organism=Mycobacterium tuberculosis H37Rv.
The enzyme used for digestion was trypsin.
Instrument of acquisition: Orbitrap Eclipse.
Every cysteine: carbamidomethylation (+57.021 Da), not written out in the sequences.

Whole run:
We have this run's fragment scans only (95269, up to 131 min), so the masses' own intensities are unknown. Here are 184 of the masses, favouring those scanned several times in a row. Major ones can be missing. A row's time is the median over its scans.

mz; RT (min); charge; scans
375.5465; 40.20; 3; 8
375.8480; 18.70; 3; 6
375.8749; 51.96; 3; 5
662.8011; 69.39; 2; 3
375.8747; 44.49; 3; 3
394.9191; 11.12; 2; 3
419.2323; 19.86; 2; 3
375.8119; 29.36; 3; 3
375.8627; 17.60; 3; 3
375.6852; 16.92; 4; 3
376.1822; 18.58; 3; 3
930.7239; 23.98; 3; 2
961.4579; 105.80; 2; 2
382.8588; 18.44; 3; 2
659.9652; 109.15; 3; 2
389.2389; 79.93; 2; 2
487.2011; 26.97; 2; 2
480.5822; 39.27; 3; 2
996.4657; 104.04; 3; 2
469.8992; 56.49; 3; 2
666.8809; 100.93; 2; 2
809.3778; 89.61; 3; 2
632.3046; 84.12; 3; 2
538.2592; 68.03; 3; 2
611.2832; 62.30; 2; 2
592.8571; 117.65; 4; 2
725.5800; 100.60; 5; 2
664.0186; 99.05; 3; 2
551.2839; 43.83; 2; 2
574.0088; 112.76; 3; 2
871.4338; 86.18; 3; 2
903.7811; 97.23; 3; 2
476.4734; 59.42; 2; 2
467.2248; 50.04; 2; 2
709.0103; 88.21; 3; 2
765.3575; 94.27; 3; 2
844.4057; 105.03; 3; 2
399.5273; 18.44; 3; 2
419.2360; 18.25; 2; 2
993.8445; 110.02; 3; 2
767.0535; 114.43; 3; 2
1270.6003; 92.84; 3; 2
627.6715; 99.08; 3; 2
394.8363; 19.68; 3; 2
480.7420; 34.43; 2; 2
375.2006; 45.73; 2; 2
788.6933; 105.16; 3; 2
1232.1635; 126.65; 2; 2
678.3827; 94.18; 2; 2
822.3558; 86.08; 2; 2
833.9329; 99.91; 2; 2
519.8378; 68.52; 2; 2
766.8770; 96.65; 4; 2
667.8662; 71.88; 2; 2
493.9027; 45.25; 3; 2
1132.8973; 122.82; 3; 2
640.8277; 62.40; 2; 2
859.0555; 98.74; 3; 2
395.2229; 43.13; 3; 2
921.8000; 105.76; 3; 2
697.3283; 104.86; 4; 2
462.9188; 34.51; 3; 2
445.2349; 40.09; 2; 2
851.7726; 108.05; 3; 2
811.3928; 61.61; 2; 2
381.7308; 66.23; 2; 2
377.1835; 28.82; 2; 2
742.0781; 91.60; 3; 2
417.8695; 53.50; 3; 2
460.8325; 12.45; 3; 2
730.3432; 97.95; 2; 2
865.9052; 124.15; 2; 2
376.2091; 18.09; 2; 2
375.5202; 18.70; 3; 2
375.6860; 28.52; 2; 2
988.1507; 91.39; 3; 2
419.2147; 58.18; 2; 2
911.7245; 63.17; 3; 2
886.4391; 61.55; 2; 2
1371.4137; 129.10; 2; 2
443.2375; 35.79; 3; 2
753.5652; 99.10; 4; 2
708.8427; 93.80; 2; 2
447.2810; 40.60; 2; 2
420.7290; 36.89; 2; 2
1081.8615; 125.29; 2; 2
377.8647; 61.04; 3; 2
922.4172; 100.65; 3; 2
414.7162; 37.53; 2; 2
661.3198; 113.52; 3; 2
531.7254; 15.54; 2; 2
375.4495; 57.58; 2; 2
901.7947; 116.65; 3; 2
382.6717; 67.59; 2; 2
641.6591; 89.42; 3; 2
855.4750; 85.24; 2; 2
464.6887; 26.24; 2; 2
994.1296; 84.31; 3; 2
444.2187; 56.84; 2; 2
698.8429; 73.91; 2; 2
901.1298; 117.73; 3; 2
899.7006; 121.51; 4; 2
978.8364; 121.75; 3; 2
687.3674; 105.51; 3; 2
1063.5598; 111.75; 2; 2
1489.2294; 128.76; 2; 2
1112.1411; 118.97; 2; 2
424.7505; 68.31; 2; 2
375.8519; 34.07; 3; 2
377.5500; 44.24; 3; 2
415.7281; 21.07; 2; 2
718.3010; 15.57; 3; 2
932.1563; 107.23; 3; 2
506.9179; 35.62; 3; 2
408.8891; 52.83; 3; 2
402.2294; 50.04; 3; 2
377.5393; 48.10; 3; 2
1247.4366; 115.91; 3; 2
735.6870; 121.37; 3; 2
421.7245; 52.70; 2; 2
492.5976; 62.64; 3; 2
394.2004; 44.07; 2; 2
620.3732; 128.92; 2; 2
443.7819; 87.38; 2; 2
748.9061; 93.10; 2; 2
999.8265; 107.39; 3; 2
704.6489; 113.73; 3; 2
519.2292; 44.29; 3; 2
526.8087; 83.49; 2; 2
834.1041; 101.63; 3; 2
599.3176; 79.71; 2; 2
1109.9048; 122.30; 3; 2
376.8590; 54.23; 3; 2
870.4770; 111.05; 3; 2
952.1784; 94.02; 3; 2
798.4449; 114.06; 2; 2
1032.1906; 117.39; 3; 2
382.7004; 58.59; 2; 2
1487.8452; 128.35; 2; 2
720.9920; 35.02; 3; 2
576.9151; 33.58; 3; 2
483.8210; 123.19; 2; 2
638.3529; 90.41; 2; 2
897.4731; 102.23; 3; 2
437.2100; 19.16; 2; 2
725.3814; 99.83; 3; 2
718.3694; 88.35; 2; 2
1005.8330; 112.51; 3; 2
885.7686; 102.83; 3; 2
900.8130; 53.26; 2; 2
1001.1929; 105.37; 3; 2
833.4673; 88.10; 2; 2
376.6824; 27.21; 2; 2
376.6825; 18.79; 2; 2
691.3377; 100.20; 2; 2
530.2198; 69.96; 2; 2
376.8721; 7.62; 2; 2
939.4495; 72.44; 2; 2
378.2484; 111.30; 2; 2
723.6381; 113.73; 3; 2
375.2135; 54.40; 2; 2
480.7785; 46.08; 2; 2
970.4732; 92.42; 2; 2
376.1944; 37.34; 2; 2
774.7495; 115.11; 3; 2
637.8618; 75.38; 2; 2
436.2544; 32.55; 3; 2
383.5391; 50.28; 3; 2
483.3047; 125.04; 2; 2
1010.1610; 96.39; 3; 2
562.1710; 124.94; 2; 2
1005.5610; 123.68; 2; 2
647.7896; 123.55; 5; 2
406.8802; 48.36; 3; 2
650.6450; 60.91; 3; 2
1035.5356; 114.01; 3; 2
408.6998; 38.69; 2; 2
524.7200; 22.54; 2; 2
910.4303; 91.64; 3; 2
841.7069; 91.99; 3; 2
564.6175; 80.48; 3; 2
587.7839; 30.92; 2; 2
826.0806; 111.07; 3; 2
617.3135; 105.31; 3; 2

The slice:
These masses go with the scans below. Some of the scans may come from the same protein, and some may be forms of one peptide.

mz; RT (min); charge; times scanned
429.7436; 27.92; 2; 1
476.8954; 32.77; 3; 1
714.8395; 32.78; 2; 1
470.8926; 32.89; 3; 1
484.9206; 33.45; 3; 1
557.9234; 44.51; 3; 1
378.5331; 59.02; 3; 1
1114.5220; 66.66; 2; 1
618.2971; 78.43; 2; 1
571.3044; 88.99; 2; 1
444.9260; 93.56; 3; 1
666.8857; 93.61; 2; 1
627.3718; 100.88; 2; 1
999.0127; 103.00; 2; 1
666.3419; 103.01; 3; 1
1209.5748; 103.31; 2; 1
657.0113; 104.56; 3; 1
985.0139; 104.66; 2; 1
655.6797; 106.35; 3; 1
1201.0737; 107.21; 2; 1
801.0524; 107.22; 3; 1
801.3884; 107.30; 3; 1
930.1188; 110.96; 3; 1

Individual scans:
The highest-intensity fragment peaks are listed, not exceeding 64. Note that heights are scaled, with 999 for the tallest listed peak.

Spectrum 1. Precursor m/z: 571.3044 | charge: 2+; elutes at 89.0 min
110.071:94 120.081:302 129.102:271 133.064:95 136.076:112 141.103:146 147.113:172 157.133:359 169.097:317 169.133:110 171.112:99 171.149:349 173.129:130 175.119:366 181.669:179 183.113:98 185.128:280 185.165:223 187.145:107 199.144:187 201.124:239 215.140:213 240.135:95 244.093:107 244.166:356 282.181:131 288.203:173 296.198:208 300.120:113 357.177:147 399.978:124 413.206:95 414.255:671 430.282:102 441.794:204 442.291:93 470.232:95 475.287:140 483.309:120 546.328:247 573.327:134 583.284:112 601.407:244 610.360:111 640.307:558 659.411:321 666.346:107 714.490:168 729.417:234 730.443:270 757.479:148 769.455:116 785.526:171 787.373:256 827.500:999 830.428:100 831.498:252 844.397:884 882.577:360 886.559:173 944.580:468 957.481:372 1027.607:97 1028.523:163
Top candidate: LALGFGSSSFR
Match confidence: 99%
Protein: ATP phosphoribosyltransferase (hisG, P9WMN1)
Peak annotations:
120.08 → F immonium
157.13 → a2
175.12 → y1
185.13 → b2
583.28 → y5
640.31 → y6
787.37 → y7
844.40 → y8
957.48 → y9
1028.52 → y10

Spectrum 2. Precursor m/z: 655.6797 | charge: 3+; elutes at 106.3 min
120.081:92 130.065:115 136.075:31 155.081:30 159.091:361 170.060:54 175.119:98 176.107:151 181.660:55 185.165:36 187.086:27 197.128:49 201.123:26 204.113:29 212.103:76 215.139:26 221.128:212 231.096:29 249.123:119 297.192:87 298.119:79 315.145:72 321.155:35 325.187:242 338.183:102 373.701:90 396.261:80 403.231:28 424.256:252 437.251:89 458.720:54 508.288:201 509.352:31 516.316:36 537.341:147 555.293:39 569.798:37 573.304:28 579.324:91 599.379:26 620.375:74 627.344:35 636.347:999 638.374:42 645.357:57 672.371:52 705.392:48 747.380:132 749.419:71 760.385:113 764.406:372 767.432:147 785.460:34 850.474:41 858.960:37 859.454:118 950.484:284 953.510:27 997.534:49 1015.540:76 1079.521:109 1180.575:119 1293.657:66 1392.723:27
Top candidate: FTPGGLVLTEWQGAAVYR
Match confidence: 99%
Protein: Conserved protein (Rv0831c, O53842)
Peak annotations:
120.08 → F immonium
136.08 → Y immonium
155.08 → int. PG
159.09 → W immonium
175.12 → y1
197.13 → int. LT-H2O
212.10 → int. PGG
215.14 → int. LT
221.13 → a2
231.10 → int. TE
249.12 → b2
315.15 → int. WQ
321.16 → y2-NH3
325.19 → int. PGGL
338.18 → y2
424.26 → int. PGGLV
437.25 → y3
508.29 → y4
537.34 → int. PGGLVL
555.29 → b6-H2O
573.30 → b6
579.32 → y5
636.35 → y6
672.37 → b7
747.38 → y7-NH3
764.41 → y7
785.46 → b8
858.96 → y16²⁺
950.48 → y8
997.53 → b10-H2O
1015.54 → b10
1079.52 → y9
1180.58 → y10
1293.66 → y11
1392.72 → y12

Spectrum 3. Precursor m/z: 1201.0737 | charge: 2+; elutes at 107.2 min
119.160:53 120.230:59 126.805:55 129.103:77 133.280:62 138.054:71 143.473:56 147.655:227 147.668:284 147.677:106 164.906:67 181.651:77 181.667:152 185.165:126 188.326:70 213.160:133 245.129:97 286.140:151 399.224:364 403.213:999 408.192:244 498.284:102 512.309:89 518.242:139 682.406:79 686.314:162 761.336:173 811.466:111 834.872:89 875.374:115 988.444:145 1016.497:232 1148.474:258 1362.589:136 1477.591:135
Top candidate: LVEGVLAEIDDVCLNGADDPMR
Match confidence: 99%
Protein: IscS-like cysteine desulfurase (iscS, P9WQ71)
Peak annotations:
185.17 → a2
213.16 → b2
286.14 → int. VEG
399.22 → b4
403.21 → y3
498.28 → b5
518.24 → y4
682.41 → b7
761.34 → y7
811.47 → b8
875.37 → y8
988.44 → y9
1148.47 → y10
1362.59 → y12
1477.59 → y13

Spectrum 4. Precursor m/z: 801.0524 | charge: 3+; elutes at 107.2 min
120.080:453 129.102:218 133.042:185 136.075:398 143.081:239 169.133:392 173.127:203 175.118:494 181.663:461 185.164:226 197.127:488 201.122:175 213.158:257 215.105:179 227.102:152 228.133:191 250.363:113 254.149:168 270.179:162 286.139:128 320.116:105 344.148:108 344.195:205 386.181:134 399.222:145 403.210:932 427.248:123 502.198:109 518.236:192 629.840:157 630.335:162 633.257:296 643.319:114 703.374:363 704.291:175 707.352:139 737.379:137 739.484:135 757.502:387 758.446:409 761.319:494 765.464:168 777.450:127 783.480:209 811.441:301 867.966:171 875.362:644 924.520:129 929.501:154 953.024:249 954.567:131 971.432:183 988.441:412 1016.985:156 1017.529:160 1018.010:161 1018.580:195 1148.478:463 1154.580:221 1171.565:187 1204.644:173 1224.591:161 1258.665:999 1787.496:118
The same neutral mass as scan 3, in a different charge state and at about the same time. Shared peaks include scan 3's b2, b4, y3, y4, y7, y8, y9 and y10.
Top candidate: LVEGVLAEIDDVCLNGADDPMR
Match confidence: 99%
Protein: IscS-like cysteine desulfurase (iscS, P9WQ71)
Peak annotations:
133.04 → C(cam) immonium
175.12 → y1
185.16 → a2
213.16 → b2
270.18 → int. GVL
286.14 → int. VEG
386.18 → y3-NH3
399.22 → b4
403.21 → y3
518.24 → y4
633.26 → y5
704.29 → y6
761.32 → y7
811.44 → b8
875.36 → y8
924.52 → b9
971.43 → y9-NH3
988.44 → y9
1148.48 → y10
1154.58 → b11

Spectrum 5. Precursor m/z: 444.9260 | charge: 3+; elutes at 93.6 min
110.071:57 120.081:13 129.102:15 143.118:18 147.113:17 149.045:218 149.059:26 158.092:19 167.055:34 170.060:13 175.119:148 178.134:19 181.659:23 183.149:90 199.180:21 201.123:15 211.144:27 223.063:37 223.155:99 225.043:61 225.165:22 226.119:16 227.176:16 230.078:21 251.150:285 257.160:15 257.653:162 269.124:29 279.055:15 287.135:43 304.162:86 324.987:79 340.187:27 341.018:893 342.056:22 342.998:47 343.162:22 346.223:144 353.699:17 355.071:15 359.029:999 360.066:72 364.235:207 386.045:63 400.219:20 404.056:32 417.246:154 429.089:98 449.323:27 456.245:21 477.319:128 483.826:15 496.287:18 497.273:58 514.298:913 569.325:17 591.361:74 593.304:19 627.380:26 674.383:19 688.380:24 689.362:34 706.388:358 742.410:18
Top candidate: HLLINDLPIER
Match confidence: 99%
Protein: Conserved protein (Rv0831c, O53842)
Peak annotations:
110.07 → H immonium
158.09 → y1-NH3
175.12 → y1
183.15 → int. LP-CO
199.18 → int. LL-CO
211.14 → int. LP
223.16 → a2
227.18 → int. LL
230.08 → int. ND
251.15 → b2
257.65 → y4²⁺
287.14 → y2-NH3
304.16 → y2
340.19 → int. PIE
343.16 → int. IND
346.22 → b3-H2O
353.70 → b6²⁺
364.24 → b3
400.22 → y3-NH3
417.25 → y3
449.32 → a4
456.25 → int. LIND
477.32 → b4
496.29 → y4-H2O
497.27 → y4-NH3
514.30 → y4
591.36 → b5
627.38 → y5
688.38 → b6-H2O
689.36 → b6-NH3
706.39 → b6
742.41 → y6

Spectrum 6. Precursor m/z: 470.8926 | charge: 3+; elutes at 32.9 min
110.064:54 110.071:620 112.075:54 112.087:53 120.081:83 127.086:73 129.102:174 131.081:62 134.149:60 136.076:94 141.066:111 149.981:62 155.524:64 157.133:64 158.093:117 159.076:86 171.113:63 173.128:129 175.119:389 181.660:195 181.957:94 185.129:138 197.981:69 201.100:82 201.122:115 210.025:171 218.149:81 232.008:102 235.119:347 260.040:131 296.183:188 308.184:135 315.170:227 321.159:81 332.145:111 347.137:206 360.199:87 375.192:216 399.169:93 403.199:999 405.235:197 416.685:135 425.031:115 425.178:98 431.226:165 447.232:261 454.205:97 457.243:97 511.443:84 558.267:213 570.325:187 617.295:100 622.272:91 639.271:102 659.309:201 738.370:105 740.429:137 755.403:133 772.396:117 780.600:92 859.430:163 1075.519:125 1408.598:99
Top candidate: HPTTDSLTE[Dehydrated]SANR
Match confidence: 70%
Also possible: HPTTDSLT[Dehydrated]ESANR 15%
Protein: Conserved protein (Rv0831c, O53842)
Peak annotations, assuming the first:
110.07 → H immonium
112.09 → R-NH3 immonium
158.09 → y1-NH3
175.12 → y1
235.12 → b2
360.20 → y3
447.23 → y4
558.27 → y5
639.27 → b6
659.31 → y6
772.40 → y7
859.43 → y8

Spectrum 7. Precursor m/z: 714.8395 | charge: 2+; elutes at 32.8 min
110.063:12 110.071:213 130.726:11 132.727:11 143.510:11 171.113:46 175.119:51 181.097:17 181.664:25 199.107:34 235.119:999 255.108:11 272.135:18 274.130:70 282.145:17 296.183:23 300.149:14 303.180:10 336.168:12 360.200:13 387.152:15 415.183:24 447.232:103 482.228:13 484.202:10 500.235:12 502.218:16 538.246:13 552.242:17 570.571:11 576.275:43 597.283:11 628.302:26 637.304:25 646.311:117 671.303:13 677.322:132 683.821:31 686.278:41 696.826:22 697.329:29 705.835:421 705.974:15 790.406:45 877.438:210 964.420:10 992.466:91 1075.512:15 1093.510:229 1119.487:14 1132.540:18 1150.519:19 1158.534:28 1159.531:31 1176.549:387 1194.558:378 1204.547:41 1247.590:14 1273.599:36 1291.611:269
Top candidate: HPTTDSLTESANR
Match confidence: 99%
Protein: Conserved protein (Rv0831c, O53842)
Peak annotations:
110.07 → H immonium
171.11 → int. PT-CO
175.12 → y1
181.10 → int. PT-H2O
199.11 → int. PT
235.12 → b2
272.14 → y2-NH3
336.17 → b3
360.20 → y3
415.18 → int. PTTD
447.23 → y4
502.22 → int. PTTDS
552.24 → b5
576.28 → y5
637.30 → y12-H2O²⁺
646.31 → y12²⁺
677.32 → y6
705.84 → precursor-H2O²⁺
790.41 → y7
877.44 → y8
992.47 → y9
1075.51 → y10-H2O
1093.51 → y10
1176.55 → y11-H2O
1194.56 → y11
1273.60 → y12-H2O
1291.61 → y12

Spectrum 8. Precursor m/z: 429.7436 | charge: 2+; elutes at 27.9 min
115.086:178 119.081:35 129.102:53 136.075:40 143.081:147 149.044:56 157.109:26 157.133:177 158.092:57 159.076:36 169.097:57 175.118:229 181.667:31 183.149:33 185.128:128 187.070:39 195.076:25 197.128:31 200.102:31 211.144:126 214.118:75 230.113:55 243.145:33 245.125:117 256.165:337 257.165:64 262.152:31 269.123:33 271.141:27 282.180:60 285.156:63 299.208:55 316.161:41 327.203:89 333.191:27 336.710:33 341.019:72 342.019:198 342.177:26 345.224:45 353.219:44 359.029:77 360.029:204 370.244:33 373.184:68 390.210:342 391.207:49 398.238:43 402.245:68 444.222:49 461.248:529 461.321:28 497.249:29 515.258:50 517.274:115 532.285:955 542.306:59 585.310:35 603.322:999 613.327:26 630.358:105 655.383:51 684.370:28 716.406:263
Top candidate: AALAAAGASR
Match confidence: 99%
Protein: IscS-like cysteine desulfurase (iscS, P9WQ71)
Peak annotations:
115.09 → a2
143.08 → b2
157.11 → y1-H2O
157.13 → int. AL-CO
158.09 → y1-NH3
159.08 → int. AS
175.12 → y1
185.13 → int. AL
200.10 → int. AAG
214.12 → int. AAA
245.13 → y2-NH3
256.17 → b3
262.15 → y2
271.14 → int. AAAG
299.21 → a4
316.16 → y3-NH3
327.20 → b4
333.19 → y3
370.24 → a5
373.18 → y4-NH3
390.21 → y4
398.24 → b5
444.22 → y5-NH3
461.25 → y5
515.26 → y6-NH3
532.29 → y6
585.31 → y7-H2O
603.32 → y7
684.37 → b9
716.41 → y8

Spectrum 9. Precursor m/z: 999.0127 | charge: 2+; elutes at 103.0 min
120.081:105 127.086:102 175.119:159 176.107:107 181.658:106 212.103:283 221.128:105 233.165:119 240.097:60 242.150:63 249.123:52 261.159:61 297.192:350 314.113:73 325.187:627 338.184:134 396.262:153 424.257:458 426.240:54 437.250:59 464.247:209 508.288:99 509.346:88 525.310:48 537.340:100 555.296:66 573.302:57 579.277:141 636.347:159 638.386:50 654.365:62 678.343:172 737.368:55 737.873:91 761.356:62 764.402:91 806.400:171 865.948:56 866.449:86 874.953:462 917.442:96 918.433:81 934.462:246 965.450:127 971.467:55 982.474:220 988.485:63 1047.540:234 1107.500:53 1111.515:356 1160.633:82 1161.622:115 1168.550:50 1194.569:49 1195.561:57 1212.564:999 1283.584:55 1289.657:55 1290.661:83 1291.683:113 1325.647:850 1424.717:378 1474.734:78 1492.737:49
Compared with scan 2, the neutral mass is about 31.99 Da heavier. Recurring here: that scan's b2, b6, y1, y2, y3, y4, y6 and y7. Shifted by that mass: scan 2's y8 to 982.47, y9 to 1111.52, y10 to 1212.56, y11 to 1325.65, y12 to 1424.72.
Top candidate: FTPGGLVLTEW[Dioxidation]QGAAVYR
Match confidence: 90%
Protein: Conserved protein (Rv0831c, O53842)
Peak annotations:
120.08 → F immonium
175.12 → y1
212.10 → int. PGG
221.13 → a2
242.15 → int. AAV
249.12 → b2
325.19 → int. PGGL
338.18 → y2
424.26 → int. PGGLV
437.25 → y3
508.29 → y4
537.34 → int. PGGLVL
555.30 → b6-H2O
573.30 → b6
636.35 → y6
654.37 → b7-H2O
764.40 → y7
865.95 → y16-H2O²⁺
866.45 → y16-H2O²⁺ 13C
874.95 → y16²⁺
965.45 → y8-NH3
982.47 → y8
1111.52 → y9
1212.56 → y10
1325.65 → y11
1424.72 → y12

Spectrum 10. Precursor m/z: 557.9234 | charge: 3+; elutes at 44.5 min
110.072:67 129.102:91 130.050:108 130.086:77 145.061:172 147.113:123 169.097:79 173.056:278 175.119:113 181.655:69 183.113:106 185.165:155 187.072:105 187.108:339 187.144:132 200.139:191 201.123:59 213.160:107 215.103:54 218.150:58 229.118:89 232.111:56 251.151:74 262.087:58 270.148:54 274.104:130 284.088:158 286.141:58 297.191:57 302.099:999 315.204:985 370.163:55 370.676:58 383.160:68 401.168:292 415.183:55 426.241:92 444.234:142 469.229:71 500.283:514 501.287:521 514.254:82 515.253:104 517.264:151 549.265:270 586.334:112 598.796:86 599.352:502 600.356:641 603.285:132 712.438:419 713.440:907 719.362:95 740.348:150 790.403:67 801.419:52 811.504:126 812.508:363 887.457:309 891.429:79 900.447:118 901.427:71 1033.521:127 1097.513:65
Top candidate: DVTCVPLM[Oxidation]HGGGQER
Match confidence: 90%
Protein: IscS-like cysteine desulfurase (iscS, P9WQ71)
Peak annotations:
110.07 → H immonium
175.12 → y1
187.11 → a2
215.10 → b2
370.68 → y7²⁺
517.26 → y10-CH4SO²⁺
549.27 → y10²⁺
598.80 → y11²⁺
603.29 → y6
740.35 → y7
1033.52 → y10-CH4SO
1097.51 → y10

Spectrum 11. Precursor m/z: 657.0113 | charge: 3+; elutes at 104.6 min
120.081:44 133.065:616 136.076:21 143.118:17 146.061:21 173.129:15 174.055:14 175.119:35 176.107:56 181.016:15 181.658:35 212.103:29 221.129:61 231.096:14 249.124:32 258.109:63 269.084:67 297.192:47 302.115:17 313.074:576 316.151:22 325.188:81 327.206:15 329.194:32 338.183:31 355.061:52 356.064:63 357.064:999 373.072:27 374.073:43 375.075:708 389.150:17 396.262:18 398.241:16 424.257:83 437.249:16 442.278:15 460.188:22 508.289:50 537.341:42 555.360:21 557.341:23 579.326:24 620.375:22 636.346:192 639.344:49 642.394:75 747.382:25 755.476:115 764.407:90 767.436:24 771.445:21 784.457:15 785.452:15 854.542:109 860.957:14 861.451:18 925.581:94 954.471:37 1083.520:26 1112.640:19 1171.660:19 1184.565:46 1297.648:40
Compared with scan 2, the neutral mass is about 3.99 Da heavier. Recurring here: that scan's b8, y1, y2, y3, y4, y5, y6 and y7. Shifted by that mass, divided by the ion's charge: scan 2's y8 to 954.47, y9 to 1083.52, y10 to 1184.57, y11 to 1297.65, y16²⁺ to 860.96.
Top candidate: FTPGGLVLTEW[Trp->Kynurenin]QGAAVYR
Match confidence: 90%
Protein: Conserved protein (Rv0831c, O53842)
Peak annotations:
120.08 → F immonium
136.08 → Y immonium
175.12 → y1
221.13 → a2
249.12 → b2
338.18 → y2
437.25 → y3
508.29 → y4
579.33 → y5
636.35 → y6
747.38 → y7-NH3
764.41 → y7
767.44 → b8-H2O
785.45 → b8
860.96 → y16²⁺
861.45 → y16²⁺ 13C
954.47 → y8
1083.52 → y9
1184.57 → y10
1297.65 → y11

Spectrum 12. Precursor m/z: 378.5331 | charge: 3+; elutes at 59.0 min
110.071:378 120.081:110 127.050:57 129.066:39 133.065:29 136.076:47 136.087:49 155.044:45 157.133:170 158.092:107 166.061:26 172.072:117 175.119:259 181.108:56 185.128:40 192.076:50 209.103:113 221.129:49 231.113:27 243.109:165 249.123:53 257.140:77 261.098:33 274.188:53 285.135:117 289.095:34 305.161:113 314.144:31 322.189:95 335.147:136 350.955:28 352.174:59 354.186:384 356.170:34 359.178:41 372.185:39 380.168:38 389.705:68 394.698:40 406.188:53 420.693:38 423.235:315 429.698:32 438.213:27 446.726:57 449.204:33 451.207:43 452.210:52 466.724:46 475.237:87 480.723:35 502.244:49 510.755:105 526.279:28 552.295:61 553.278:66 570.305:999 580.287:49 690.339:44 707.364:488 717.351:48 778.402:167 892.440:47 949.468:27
Top candidate: LAGNAHFTFR
Match confidence: 99%
Protein: IscS-like cysteine desulfurase (iscS, P9WQ71)
Peak annotations:
110.07 → H immonium
120.08 → F immonium
129.07 → int. AG
157.13 → a2
158.09 → y1-NH3
172.07 → int. GN
175.12 → y1
181.11 → int. AH-CO
185.13 → b2
209.10 → int. AH
221.13 → int. FT-CO
231.11 → int. FT-H2O
243.11 → int. AGN
249.12 → int. FT
257.14 → int. HF-CO
285.14 → int. HF
305.16 → y2-NH3
314.14 → int. AGNA
322.19 → y2
354.19 → y5²⁺
356.17 → int. AHF
380.17 → int. GNAH
389.71 → y6²⁺
423.24 → y3
438.21 → y7-NH3²⁺
446.73 → y7²⁺
466.72 → y8-NH3²⁺
475.24 → y8²⁺
502.24 → y9-NH3²⁺
510.76 → y9²⁺
552.30 → y4-H2O
553.28 → y4-NH3
570.31 → y4
690.34 → y5-NH3
707.36 → y5
778.40 → y6
892.44 → y7
949.47 → y8

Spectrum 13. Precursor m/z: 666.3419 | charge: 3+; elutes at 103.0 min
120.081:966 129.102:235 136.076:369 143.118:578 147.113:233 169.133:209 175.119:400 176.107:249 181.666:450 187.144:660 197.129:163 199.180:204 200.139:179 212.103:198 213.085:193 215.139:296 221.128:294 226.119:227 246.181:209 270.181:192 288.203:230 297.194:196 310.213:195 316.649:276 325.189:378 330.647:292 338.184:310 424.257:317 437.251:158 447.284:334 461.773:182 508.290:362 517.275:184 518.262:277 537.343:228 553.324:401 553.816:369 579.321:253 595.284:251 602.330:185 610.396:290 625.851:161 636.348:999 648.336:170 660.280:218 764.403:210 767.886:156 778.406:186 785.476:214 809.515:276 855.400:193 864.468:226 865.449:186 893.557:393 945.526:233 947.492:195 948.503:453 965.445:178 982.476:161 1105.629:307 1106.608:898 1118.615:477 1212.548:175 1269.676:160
Same neutral mass as scan 9, at another charge and at about the same time. Shared peaks include that scan's y1, y2, y3, y4, y6, y7, y8 and y10.
Top candidate: FTPGGLVLTEW[Dioxidation]QGAAVYR
Match confidence: 90%
Protein: Conserved protein (Rv0831c, O53842)
Peak annotations:
120.08 → F immonium
136.08 → Y immonium
175.12 → y1
212.10 → int. PGG
221.13 → a2
270.18 → int. GLV
325.19 → int. PGGL
338.18 → y2
424.26 → int. PGGLV
437.25 → y3
508.29 → y4
537.34 → int. PGGLVL
579.32 → y5
636.35 → y6
764.40 → y7
965.45 → y8-NH3
982.48 → y8
1212.55 → y10

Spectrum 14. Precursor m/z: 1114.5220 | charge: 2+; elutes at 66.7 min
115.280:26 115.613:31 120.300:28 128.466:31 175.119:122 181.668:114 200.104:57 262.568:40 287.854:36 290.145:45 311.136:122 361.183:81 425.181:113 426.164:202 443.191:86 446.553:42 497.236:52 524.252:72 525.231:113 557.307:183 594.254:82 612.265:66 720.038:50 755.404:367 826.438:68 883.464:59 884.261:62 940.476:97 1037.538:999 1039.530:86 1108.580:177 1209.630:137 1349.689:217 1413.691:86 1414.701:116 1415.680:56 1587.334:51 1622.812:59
Top candidate: QAQDVSWGM[Oxidation]TAPGGAPTPVADR
Match confidence: 99%
Protein: Conserved protein (Rv0831c, O53842)
Peak annotations:
175.12 → y1
200.10 → b2
290.15 → y2
311.14 → b3-NH3
361.18 → y3
425.18 → b4-H2O
426.16 → b4-NH3
443.19 → b4
524.25 → b5-H2O
525.23 → b5-NH3
557.31 → y5
612.27 → b6-NH3
755.40 → y7
826.44 → y8
883.46 → y9
940.48 → y10
1037.54 → y11
1108.58 → y12
1209.63 → y13
1349.69 → y15-CH4SO
1413.69 → y15
1414.70 → y15 13C

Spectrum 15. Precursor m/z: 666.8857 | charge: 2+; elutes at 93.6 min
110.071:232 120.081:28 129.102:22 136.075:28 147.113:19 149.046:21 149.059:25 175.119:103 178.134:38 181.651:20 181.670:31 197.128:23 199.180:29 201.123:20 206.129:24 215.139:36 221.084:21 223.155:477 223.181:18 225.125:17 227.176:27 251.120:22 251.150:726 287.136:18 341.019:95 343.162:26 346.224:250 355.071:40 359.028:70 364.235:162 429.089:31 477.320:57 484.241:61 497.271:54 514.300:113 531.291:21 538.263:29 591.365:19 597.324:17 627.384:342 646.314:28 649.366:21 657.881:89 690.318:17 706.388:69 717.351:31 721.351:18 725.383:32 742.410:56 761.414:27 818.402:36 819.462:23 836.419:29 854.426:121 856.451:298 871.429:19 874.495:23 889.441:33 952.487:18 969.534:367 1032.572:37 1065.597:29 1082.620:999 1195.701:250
The same neutral mass as scan 5, in a different charge state and at about the same time. The peaks in common include scan 5's b3, b4, b5, b6, y1, y4, y5 and y6.
Top candidate: HLLINDLPIER
Match confidence: 99%
Protein: Conserved protein (Rv0831c, O53842)
Peak annotations:
110.07 → H immonium
175.12 → y1
199.18 → int. LL-CO
223.16 → a2
227.18 → int. LL
251.15 → b2
287.14 → y2-NH3
343.16 → int. IND
346.22 → b3-H2O
364.24 → b3
477.32 → b4
497.27 → y4-NH3
514.30 → y4
591.37 → b5
627.38 → y5
657.88 → precursor-H2O²⁺
706.39 → b6
725.38 → y6-NH3
742.41 → y6
819.46 → b7
856.45 → y7
969.53 → y8
1065.60 → y9-NH3
1082.62 → y9
1195.70 → y10

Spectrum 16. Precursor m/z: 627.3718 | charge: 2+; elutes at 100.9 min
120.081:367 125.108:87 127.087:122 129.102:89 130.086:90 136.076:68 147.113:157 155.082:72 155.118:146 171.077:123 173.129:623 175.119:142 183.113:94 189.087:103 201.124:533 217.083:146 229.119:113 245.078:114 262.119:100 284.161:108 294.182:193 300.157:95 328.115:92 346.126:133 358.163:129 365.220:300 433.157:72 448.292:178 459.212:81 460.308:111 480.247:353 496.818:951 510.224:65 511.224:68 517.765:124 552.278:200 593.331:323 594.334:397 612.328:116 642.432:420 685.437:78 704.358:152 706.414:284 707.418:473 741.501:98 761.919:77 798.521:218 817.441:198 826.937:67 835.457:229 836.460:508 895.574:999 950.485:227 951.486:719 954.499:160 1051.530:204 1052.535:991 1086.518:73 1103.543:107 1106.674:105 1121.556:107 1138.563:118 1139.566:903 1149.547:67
Top candidate: FGGPPGVGALLLR
Match confidence: 99%
Protein: IscS-like cysteine desulfurase (iscS, P9WQ71)
Peak annotations:
120.08 → F immonium
175.12 → y1
262.12 → b3
448.29 → y9²⁺
496.82 → y10²⁺
642.43 → y6
741.50 → y7
798.52 → y8
835.46 → b10-H2O
895.57 → y9
1106.67 → y12
Another precursor seems to contribute: LSTDELLDAFK/2 at m/z 626.33, with y1 147.11, b2 201.12, y2 294.18, y3 365.22, y4 480.25, y5 593.33, y6 706.41, y8 950.49, y9 1051.53, y10 1138.56

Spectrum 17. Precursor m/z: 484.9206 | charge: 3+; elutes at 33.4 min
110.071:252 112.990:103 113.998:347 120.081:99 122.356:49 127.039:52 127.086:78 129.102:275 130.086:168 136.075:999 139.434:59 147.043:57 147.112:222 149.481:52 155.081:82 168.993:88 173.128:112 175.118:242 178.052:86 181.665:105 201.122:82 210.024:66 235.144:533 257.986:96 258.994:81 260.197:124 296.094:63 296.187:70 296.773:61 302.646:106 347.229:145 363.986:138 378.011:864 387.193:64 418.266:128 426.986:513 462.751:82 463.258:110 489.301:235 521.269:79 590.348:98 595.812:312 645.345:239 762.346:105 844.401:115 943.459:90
Top candidate: YVNRDNTTAASLK
Match confidence: 99%
Protein: Conserved protein (Rv0831c, O53842)
Peak annotations:
129.10 → y1-H2O
130.09 → y1-NH3
136.08 → Y immonium
147.11 → y1
201.12 → y4-NH3²⁺
235.14 → a2
260.20 → y2
347.23 → y3
418.27 → y4
489.30 → y5
590.35 → y6
595.81 → y11²⁺
645.35 → y12²⁺
762.35 → b6

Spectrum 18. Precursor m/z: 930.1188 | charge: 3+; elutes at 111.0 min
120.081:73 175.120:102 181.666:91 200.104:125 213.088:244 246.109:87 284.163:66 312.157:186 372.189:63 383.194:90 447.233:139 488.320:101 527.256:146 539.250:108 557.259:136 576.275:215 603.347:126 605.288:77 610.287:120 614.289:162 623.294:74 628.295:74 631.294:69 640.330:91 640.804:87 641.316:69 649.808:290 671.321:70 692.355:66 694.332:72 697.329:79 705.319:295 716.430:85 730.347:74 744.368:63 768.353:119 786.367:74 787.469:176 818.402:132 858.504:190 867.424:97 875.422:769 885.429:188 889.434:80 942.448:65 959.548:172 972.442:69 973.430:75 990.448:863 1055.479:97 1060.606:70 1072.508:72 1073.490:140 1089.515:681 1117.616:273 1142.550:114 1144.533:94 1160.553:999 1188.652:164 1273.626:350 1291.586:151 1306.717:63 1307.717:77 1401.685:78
Top candidate: SGTPDVASAVGMATAAQIAVDGLEENSAR
Match confidence: 99%
Protein: IscS-like cysteine desulfurase (iscS, P9WQ71)
Peak annotations:
175.12 → y1
200.10 → int. AQ
213.09 → int. PD
246.11 → b3
312.16 → int. PDV
372.19 → int. TAAQ
383.19 → int. PDVA
447.23 → y4
539.25 → b6-H2O
557.26 → b6
576.28 → y5
610.29 → b7-H2O
628.30 → b7
692.36 → y13-H2O²⁺
705.32 → y6
768.35 → b9-H2O
786.37 → b9
818.40 → y7
867.42 → b10-H2O
875.42 → y8
885.43 → b10
942.45 → b11
972.44 → y9-H2O
973.43 → y9-NH3
990.45 → y9
1055.48 → b12-H2O
1072.51 → y10-NH3
1073.49 → b12
1089.52 → y10
1142.55 → y11-H2O
1144.53 → b13
1160.55 → y11
1273.63 → y12
1401.69 → y13

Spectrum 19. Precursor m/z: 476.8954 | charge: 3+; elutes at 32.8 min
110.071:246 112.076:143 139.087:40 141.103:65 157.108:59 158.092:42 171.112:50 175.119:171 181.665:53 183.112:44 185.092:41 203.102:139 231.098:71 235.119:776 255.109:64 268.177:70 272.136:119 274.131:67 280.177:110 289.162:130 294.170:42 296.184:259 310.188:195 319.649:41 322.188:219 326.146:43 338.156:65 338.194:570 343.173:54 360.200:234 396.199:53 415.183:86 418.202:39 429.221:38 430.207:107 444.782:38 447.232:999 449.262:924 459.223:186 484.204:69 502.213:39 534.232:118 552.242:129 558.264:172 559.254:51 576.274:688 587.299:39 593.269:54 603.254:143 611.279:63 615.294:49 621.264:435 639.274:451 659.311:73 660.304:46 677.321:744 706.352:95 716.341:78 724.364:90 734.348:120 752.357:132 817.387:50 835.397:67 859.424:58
The same neutral mass as scan 7, in a different charge state and at about the same time. The peaks in common include scan 7's b2, b5, y1, y3, y4, y5 and y6.
Top candidate: HPTTDSLTESANR
Match confidence: 99%
Protein: Conserved protein (Rv0831c, O53842)
Peak annotations:
110.07 → H immonium
157.11 → y1-H2O
158.09 → y1-NH3
175.12 → y1
185.09 → int. TT-H2O
203.10 → int. TT
231.10 → int. TE
235.12 → b2
272.14 → y2-NH3
289.16 → y2
343.17 → y3-NH3
360.20 → y3
415.18 → int. PTTD
418.20 → b8-H2O²⁺
429.22 → y4-H2O
430.21 → y4-NH3
447.23 → y4
502.21 → int. PTTDS
534.23 → b5-H2O
552.24 → b5
558.26 → y5-H2O
576.27 → y5
611.28 → a6
621.26 → b6-H2O
639.27 → b6
659.31 → y6-H2O
677.32 → y6
724.36 → a7
734.35 → b7-H2O
752.36 → b7
835.40 → b8-H2O
859.42 → y8-H2O

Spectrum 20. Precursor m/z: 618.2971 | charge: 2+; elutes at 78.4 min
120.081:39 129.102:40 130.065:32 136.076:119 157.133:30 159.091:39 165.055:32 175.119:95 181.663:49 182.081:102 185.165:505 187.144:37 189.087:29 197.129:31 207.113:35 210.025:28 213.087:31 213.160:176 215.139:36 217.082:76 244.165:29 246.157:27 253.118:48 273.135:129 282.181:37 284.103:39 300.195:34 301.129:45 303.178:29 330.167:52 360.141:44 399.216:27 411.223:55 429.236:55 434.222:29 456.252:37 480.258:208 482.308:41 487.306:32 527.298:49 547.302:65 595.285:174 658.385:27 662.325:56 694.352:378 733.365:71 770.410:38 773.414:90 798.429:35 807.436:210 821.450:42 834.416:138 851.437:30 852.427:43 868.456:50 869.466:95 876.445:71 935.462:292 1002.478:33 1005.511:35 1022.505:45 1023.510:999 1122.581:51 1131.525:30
Top candidate: NWTTADLAGMR
Match confidence: 99%
Protein: ATP phosphoribosyltransferase (hisG, P9WMN1)
Peak annotations:
159.09 → W immonium
175.12 → y1
273.14 → a2
284.10 → b2-NH3
301.13 → b2
434.22 → y4
547.30 → y5
662.33 → y6
733.37 → y7
834.42 → y8
935.46 → y9
Another precursor seems to contribute: LVSEIVDAYAR/2 at m/z 618.34, with b2 213.16, y2 246.16, b4 429.24, y4 480.26, y5 595.29, y6 694.35, y7 807.44, y9 1023.51, y10 1122.58

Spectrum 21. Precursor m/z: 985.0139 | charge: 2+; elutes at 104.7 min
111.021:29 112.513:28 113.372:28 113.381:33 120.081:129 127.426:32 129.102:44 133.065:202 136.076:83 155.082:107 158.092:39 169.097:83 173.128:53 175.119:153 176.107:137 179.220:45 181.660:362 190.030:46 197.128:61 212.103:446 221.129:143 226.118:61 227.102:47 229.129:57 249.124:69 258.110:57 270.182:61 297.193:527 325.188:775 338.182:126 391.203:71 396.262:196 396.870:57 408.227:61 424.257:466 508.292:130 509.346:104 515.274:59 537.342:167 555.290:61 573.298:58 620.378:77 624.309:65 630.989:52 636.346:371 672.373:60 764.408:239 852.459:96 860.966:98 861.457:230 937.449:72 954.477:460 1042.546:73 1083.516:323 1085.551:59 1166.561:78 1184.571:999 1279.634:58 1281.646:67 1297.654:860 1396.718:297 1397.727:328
Same neutral mass as scan 11, in a different charge state and at about the same time. Recurring here: that scan's y4, y6, y7, y8, y9, y10, y11 and y16²⁺.
Top candidate: FTPGGLVLTEW[Trp->Kynurenin]QGAAVYR
Match confidence: 90%
Protein: Conserved protein (Rv0831c, O53842)
Peak annotations:
120.08 → F immonium
136.08 → Y immonium
155.08 → int. PG
158.09 → y1-NH3
175.12 → y1
212.10 → int. PGG
221.13 → a2
249.12 → b2
270.18 → int. GLV
325.19 → int. PGGL
338.18 → y2
424.26 → int. PGGLV
508.29 → y4
537.34 → int. PGGLVL
555.29 → b6-H2O
573.30 → b6
636.35 → y6
672.37 → b7
764.41 → y7
860.97 → y16²⁺
937.45 → y8-NH3
954.48 → y8
1083.52 → y9
1166.56 → y10-H2O
1184.57 → y10
1279.63 → y11-H2O
1297.65 → y11
1396.72 → y12
1397.73 → y12 13C

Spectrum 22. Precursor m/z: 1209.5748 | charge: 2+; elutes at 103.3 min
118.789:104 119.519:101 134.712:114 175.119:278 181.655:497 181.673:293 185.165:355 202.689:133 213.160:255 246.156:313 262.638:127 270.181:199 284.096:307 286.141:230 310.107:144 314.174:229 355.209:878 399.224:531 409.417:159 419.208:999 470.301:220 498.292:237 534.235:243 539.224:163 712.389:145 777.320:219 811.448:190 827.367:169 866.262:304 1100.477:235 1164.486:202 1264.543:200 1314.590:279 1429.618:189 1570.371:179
Top candidate: LVEGVLAEIDDVCLNGADDPM[Oxidation]R selected as M+1
Match confidence: 85%
Protein: IscS-like cysteine desulfurase (iscS, P9WQ71)
Peak annotations:
175.12 → y1
185.17 → a2
213.16 → b2
270.18 → int. GVL
286.14 → int. VEG
314.17 → int. LAE
355.21 → y3-CH4SO
399.22 → b4
419.21 → y3
470.30 → a5
498.29 → b5
534.24 → y4
777.32 → y7
827.37 → y8-CH4SO
1100.48 → y10-CH4SO
1164.49 → y10

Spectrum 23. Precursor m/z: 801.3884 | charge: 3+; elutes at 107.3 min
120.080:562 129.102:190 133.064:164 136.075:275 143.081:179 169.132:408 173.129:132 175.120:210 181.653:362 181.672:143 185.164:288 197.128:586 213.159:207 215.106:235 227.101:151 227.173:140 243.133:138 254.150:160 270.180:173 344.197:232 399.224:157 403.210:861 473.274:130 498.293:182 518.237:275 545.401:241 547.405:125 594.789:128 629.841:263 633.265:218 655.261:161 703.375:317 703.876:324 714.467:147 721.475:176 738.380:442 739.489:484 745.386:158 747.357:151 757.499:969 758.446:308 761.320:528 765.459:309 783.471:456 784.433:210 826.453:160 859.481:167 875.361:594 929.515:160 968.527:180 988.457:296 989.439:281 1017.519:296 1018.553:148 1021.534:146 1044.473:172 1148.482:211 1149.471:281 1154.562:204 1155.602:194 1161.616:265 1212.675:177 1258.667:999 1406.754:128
Top candidate: LVEGVLAEIDDVCLNGADDPMR selected as M+1
Match confidence: 99%
Protein: IscS-like cysteine desulfurase (iscS, P9WQ71)
Peak annotations:
175.12 → y1
185.16 → a2
213.16 → b2
270.18 → int. GVL
399.22 → b4
403.21 → y3
498.29 → b5
518.24 → y4
633.27 → y5
761.32 → y7
875.36 → y8
988.46 → y9
1148.48 → y10

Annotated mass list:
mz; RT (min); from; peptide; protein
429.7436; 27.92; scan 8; AALAAAGASR; iscS
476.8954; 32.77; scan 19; HPTTDSLTESANR; Conserved protein (O53842)
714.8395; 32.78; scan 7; HPTTDSLTESANR; Conserved protein (O53842)
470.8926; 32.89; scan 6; HPTTDSLTE[Dehydrated]SANR (site uncertain); Conserved protein (O53842)
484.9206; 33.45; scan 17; YVNRDNTTAASLK; Conserved protein (O53842)
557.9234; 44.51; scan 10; DVTCVPLM[Oxidation]HGGGQER; iscS
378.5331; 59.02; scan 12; LAGNAHFTFR; iscS
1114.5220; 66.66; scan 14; QAQDVSWGM[Oxidation]TAPGGAPTPVADR; Conserved protein (O53842)
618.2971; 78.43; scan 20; NWTTADLAGMR; hisG
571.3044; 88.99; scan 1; LALGFGSSSFR; hisG
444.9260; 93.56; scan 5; HLLINDLPIER; Conserved protein (O53842)
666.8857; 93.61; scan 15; HLLINDLPIER; Conserved protein (O53842)
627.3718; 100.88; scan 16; FGGPPGVGALLLR; iscS
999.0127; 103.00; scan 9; FTPGGLVLTEW[Dioxidation]QGAAVYR; Conserved protein (O53842)
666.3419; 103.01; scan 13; FTPGGLVLTEW[Dioxidation]QGAAVYR; Conserved protein (O53842)
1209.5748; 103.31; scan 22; LVEGVLAEIDDVCLNGADDPM[Oxidation]R selected as M+1; iscS
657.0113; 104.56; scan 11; FTPGGLVLTEW[Trp->Kynurenin]QGAAVYR; Conserved protein (O53842)
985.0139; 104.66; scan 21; FTPGGLVLTEW[Trp->Kynurenin]QGAAVYR; Conserved protein (O53842)
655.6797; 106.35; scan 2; FTPGGLVLTEWQGAAVYR; Conserved protein (O53842)
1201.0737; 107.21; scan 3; LVEGVLAEIDDVCLNGADDPMR; iscS
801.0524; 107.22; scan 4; LVEGVLAEIDDVCLNGADDPMR; iscS
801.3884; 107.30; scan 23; LVEGVLAEIDDVCLNGADDPMR selected as M+1; iscS
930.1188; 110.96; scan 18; SGTPDVASAVGMATAAQIAVDGLEENSAR; iscS

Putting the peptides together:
- Scans 1 and 20: 2 peptides of ATP phosphoribosyltransferase (hisG, P9WMN1). These scans cover residues 83-93 and 101-111 of its 284 residues.
- Scans 2, 5, 6, 7, 9, 11, 13, 14, 15, 17, 19 and 21: 5 peptides of Conserved protein (Rv0831c, O53842). These scans cover residues 25-37, 41-73, 77-89 and 163-180 of its 271 residues.
- Scans 3, 4, 8, 10, 12, 16, 18, 22 and 23: 6 peptides of IscS-like cysteine desulfurase (iscS, P9WQ71). These scans cover residues 206-218, 220-234, 238-266, 274-305 and 384-393 of its 393 residues.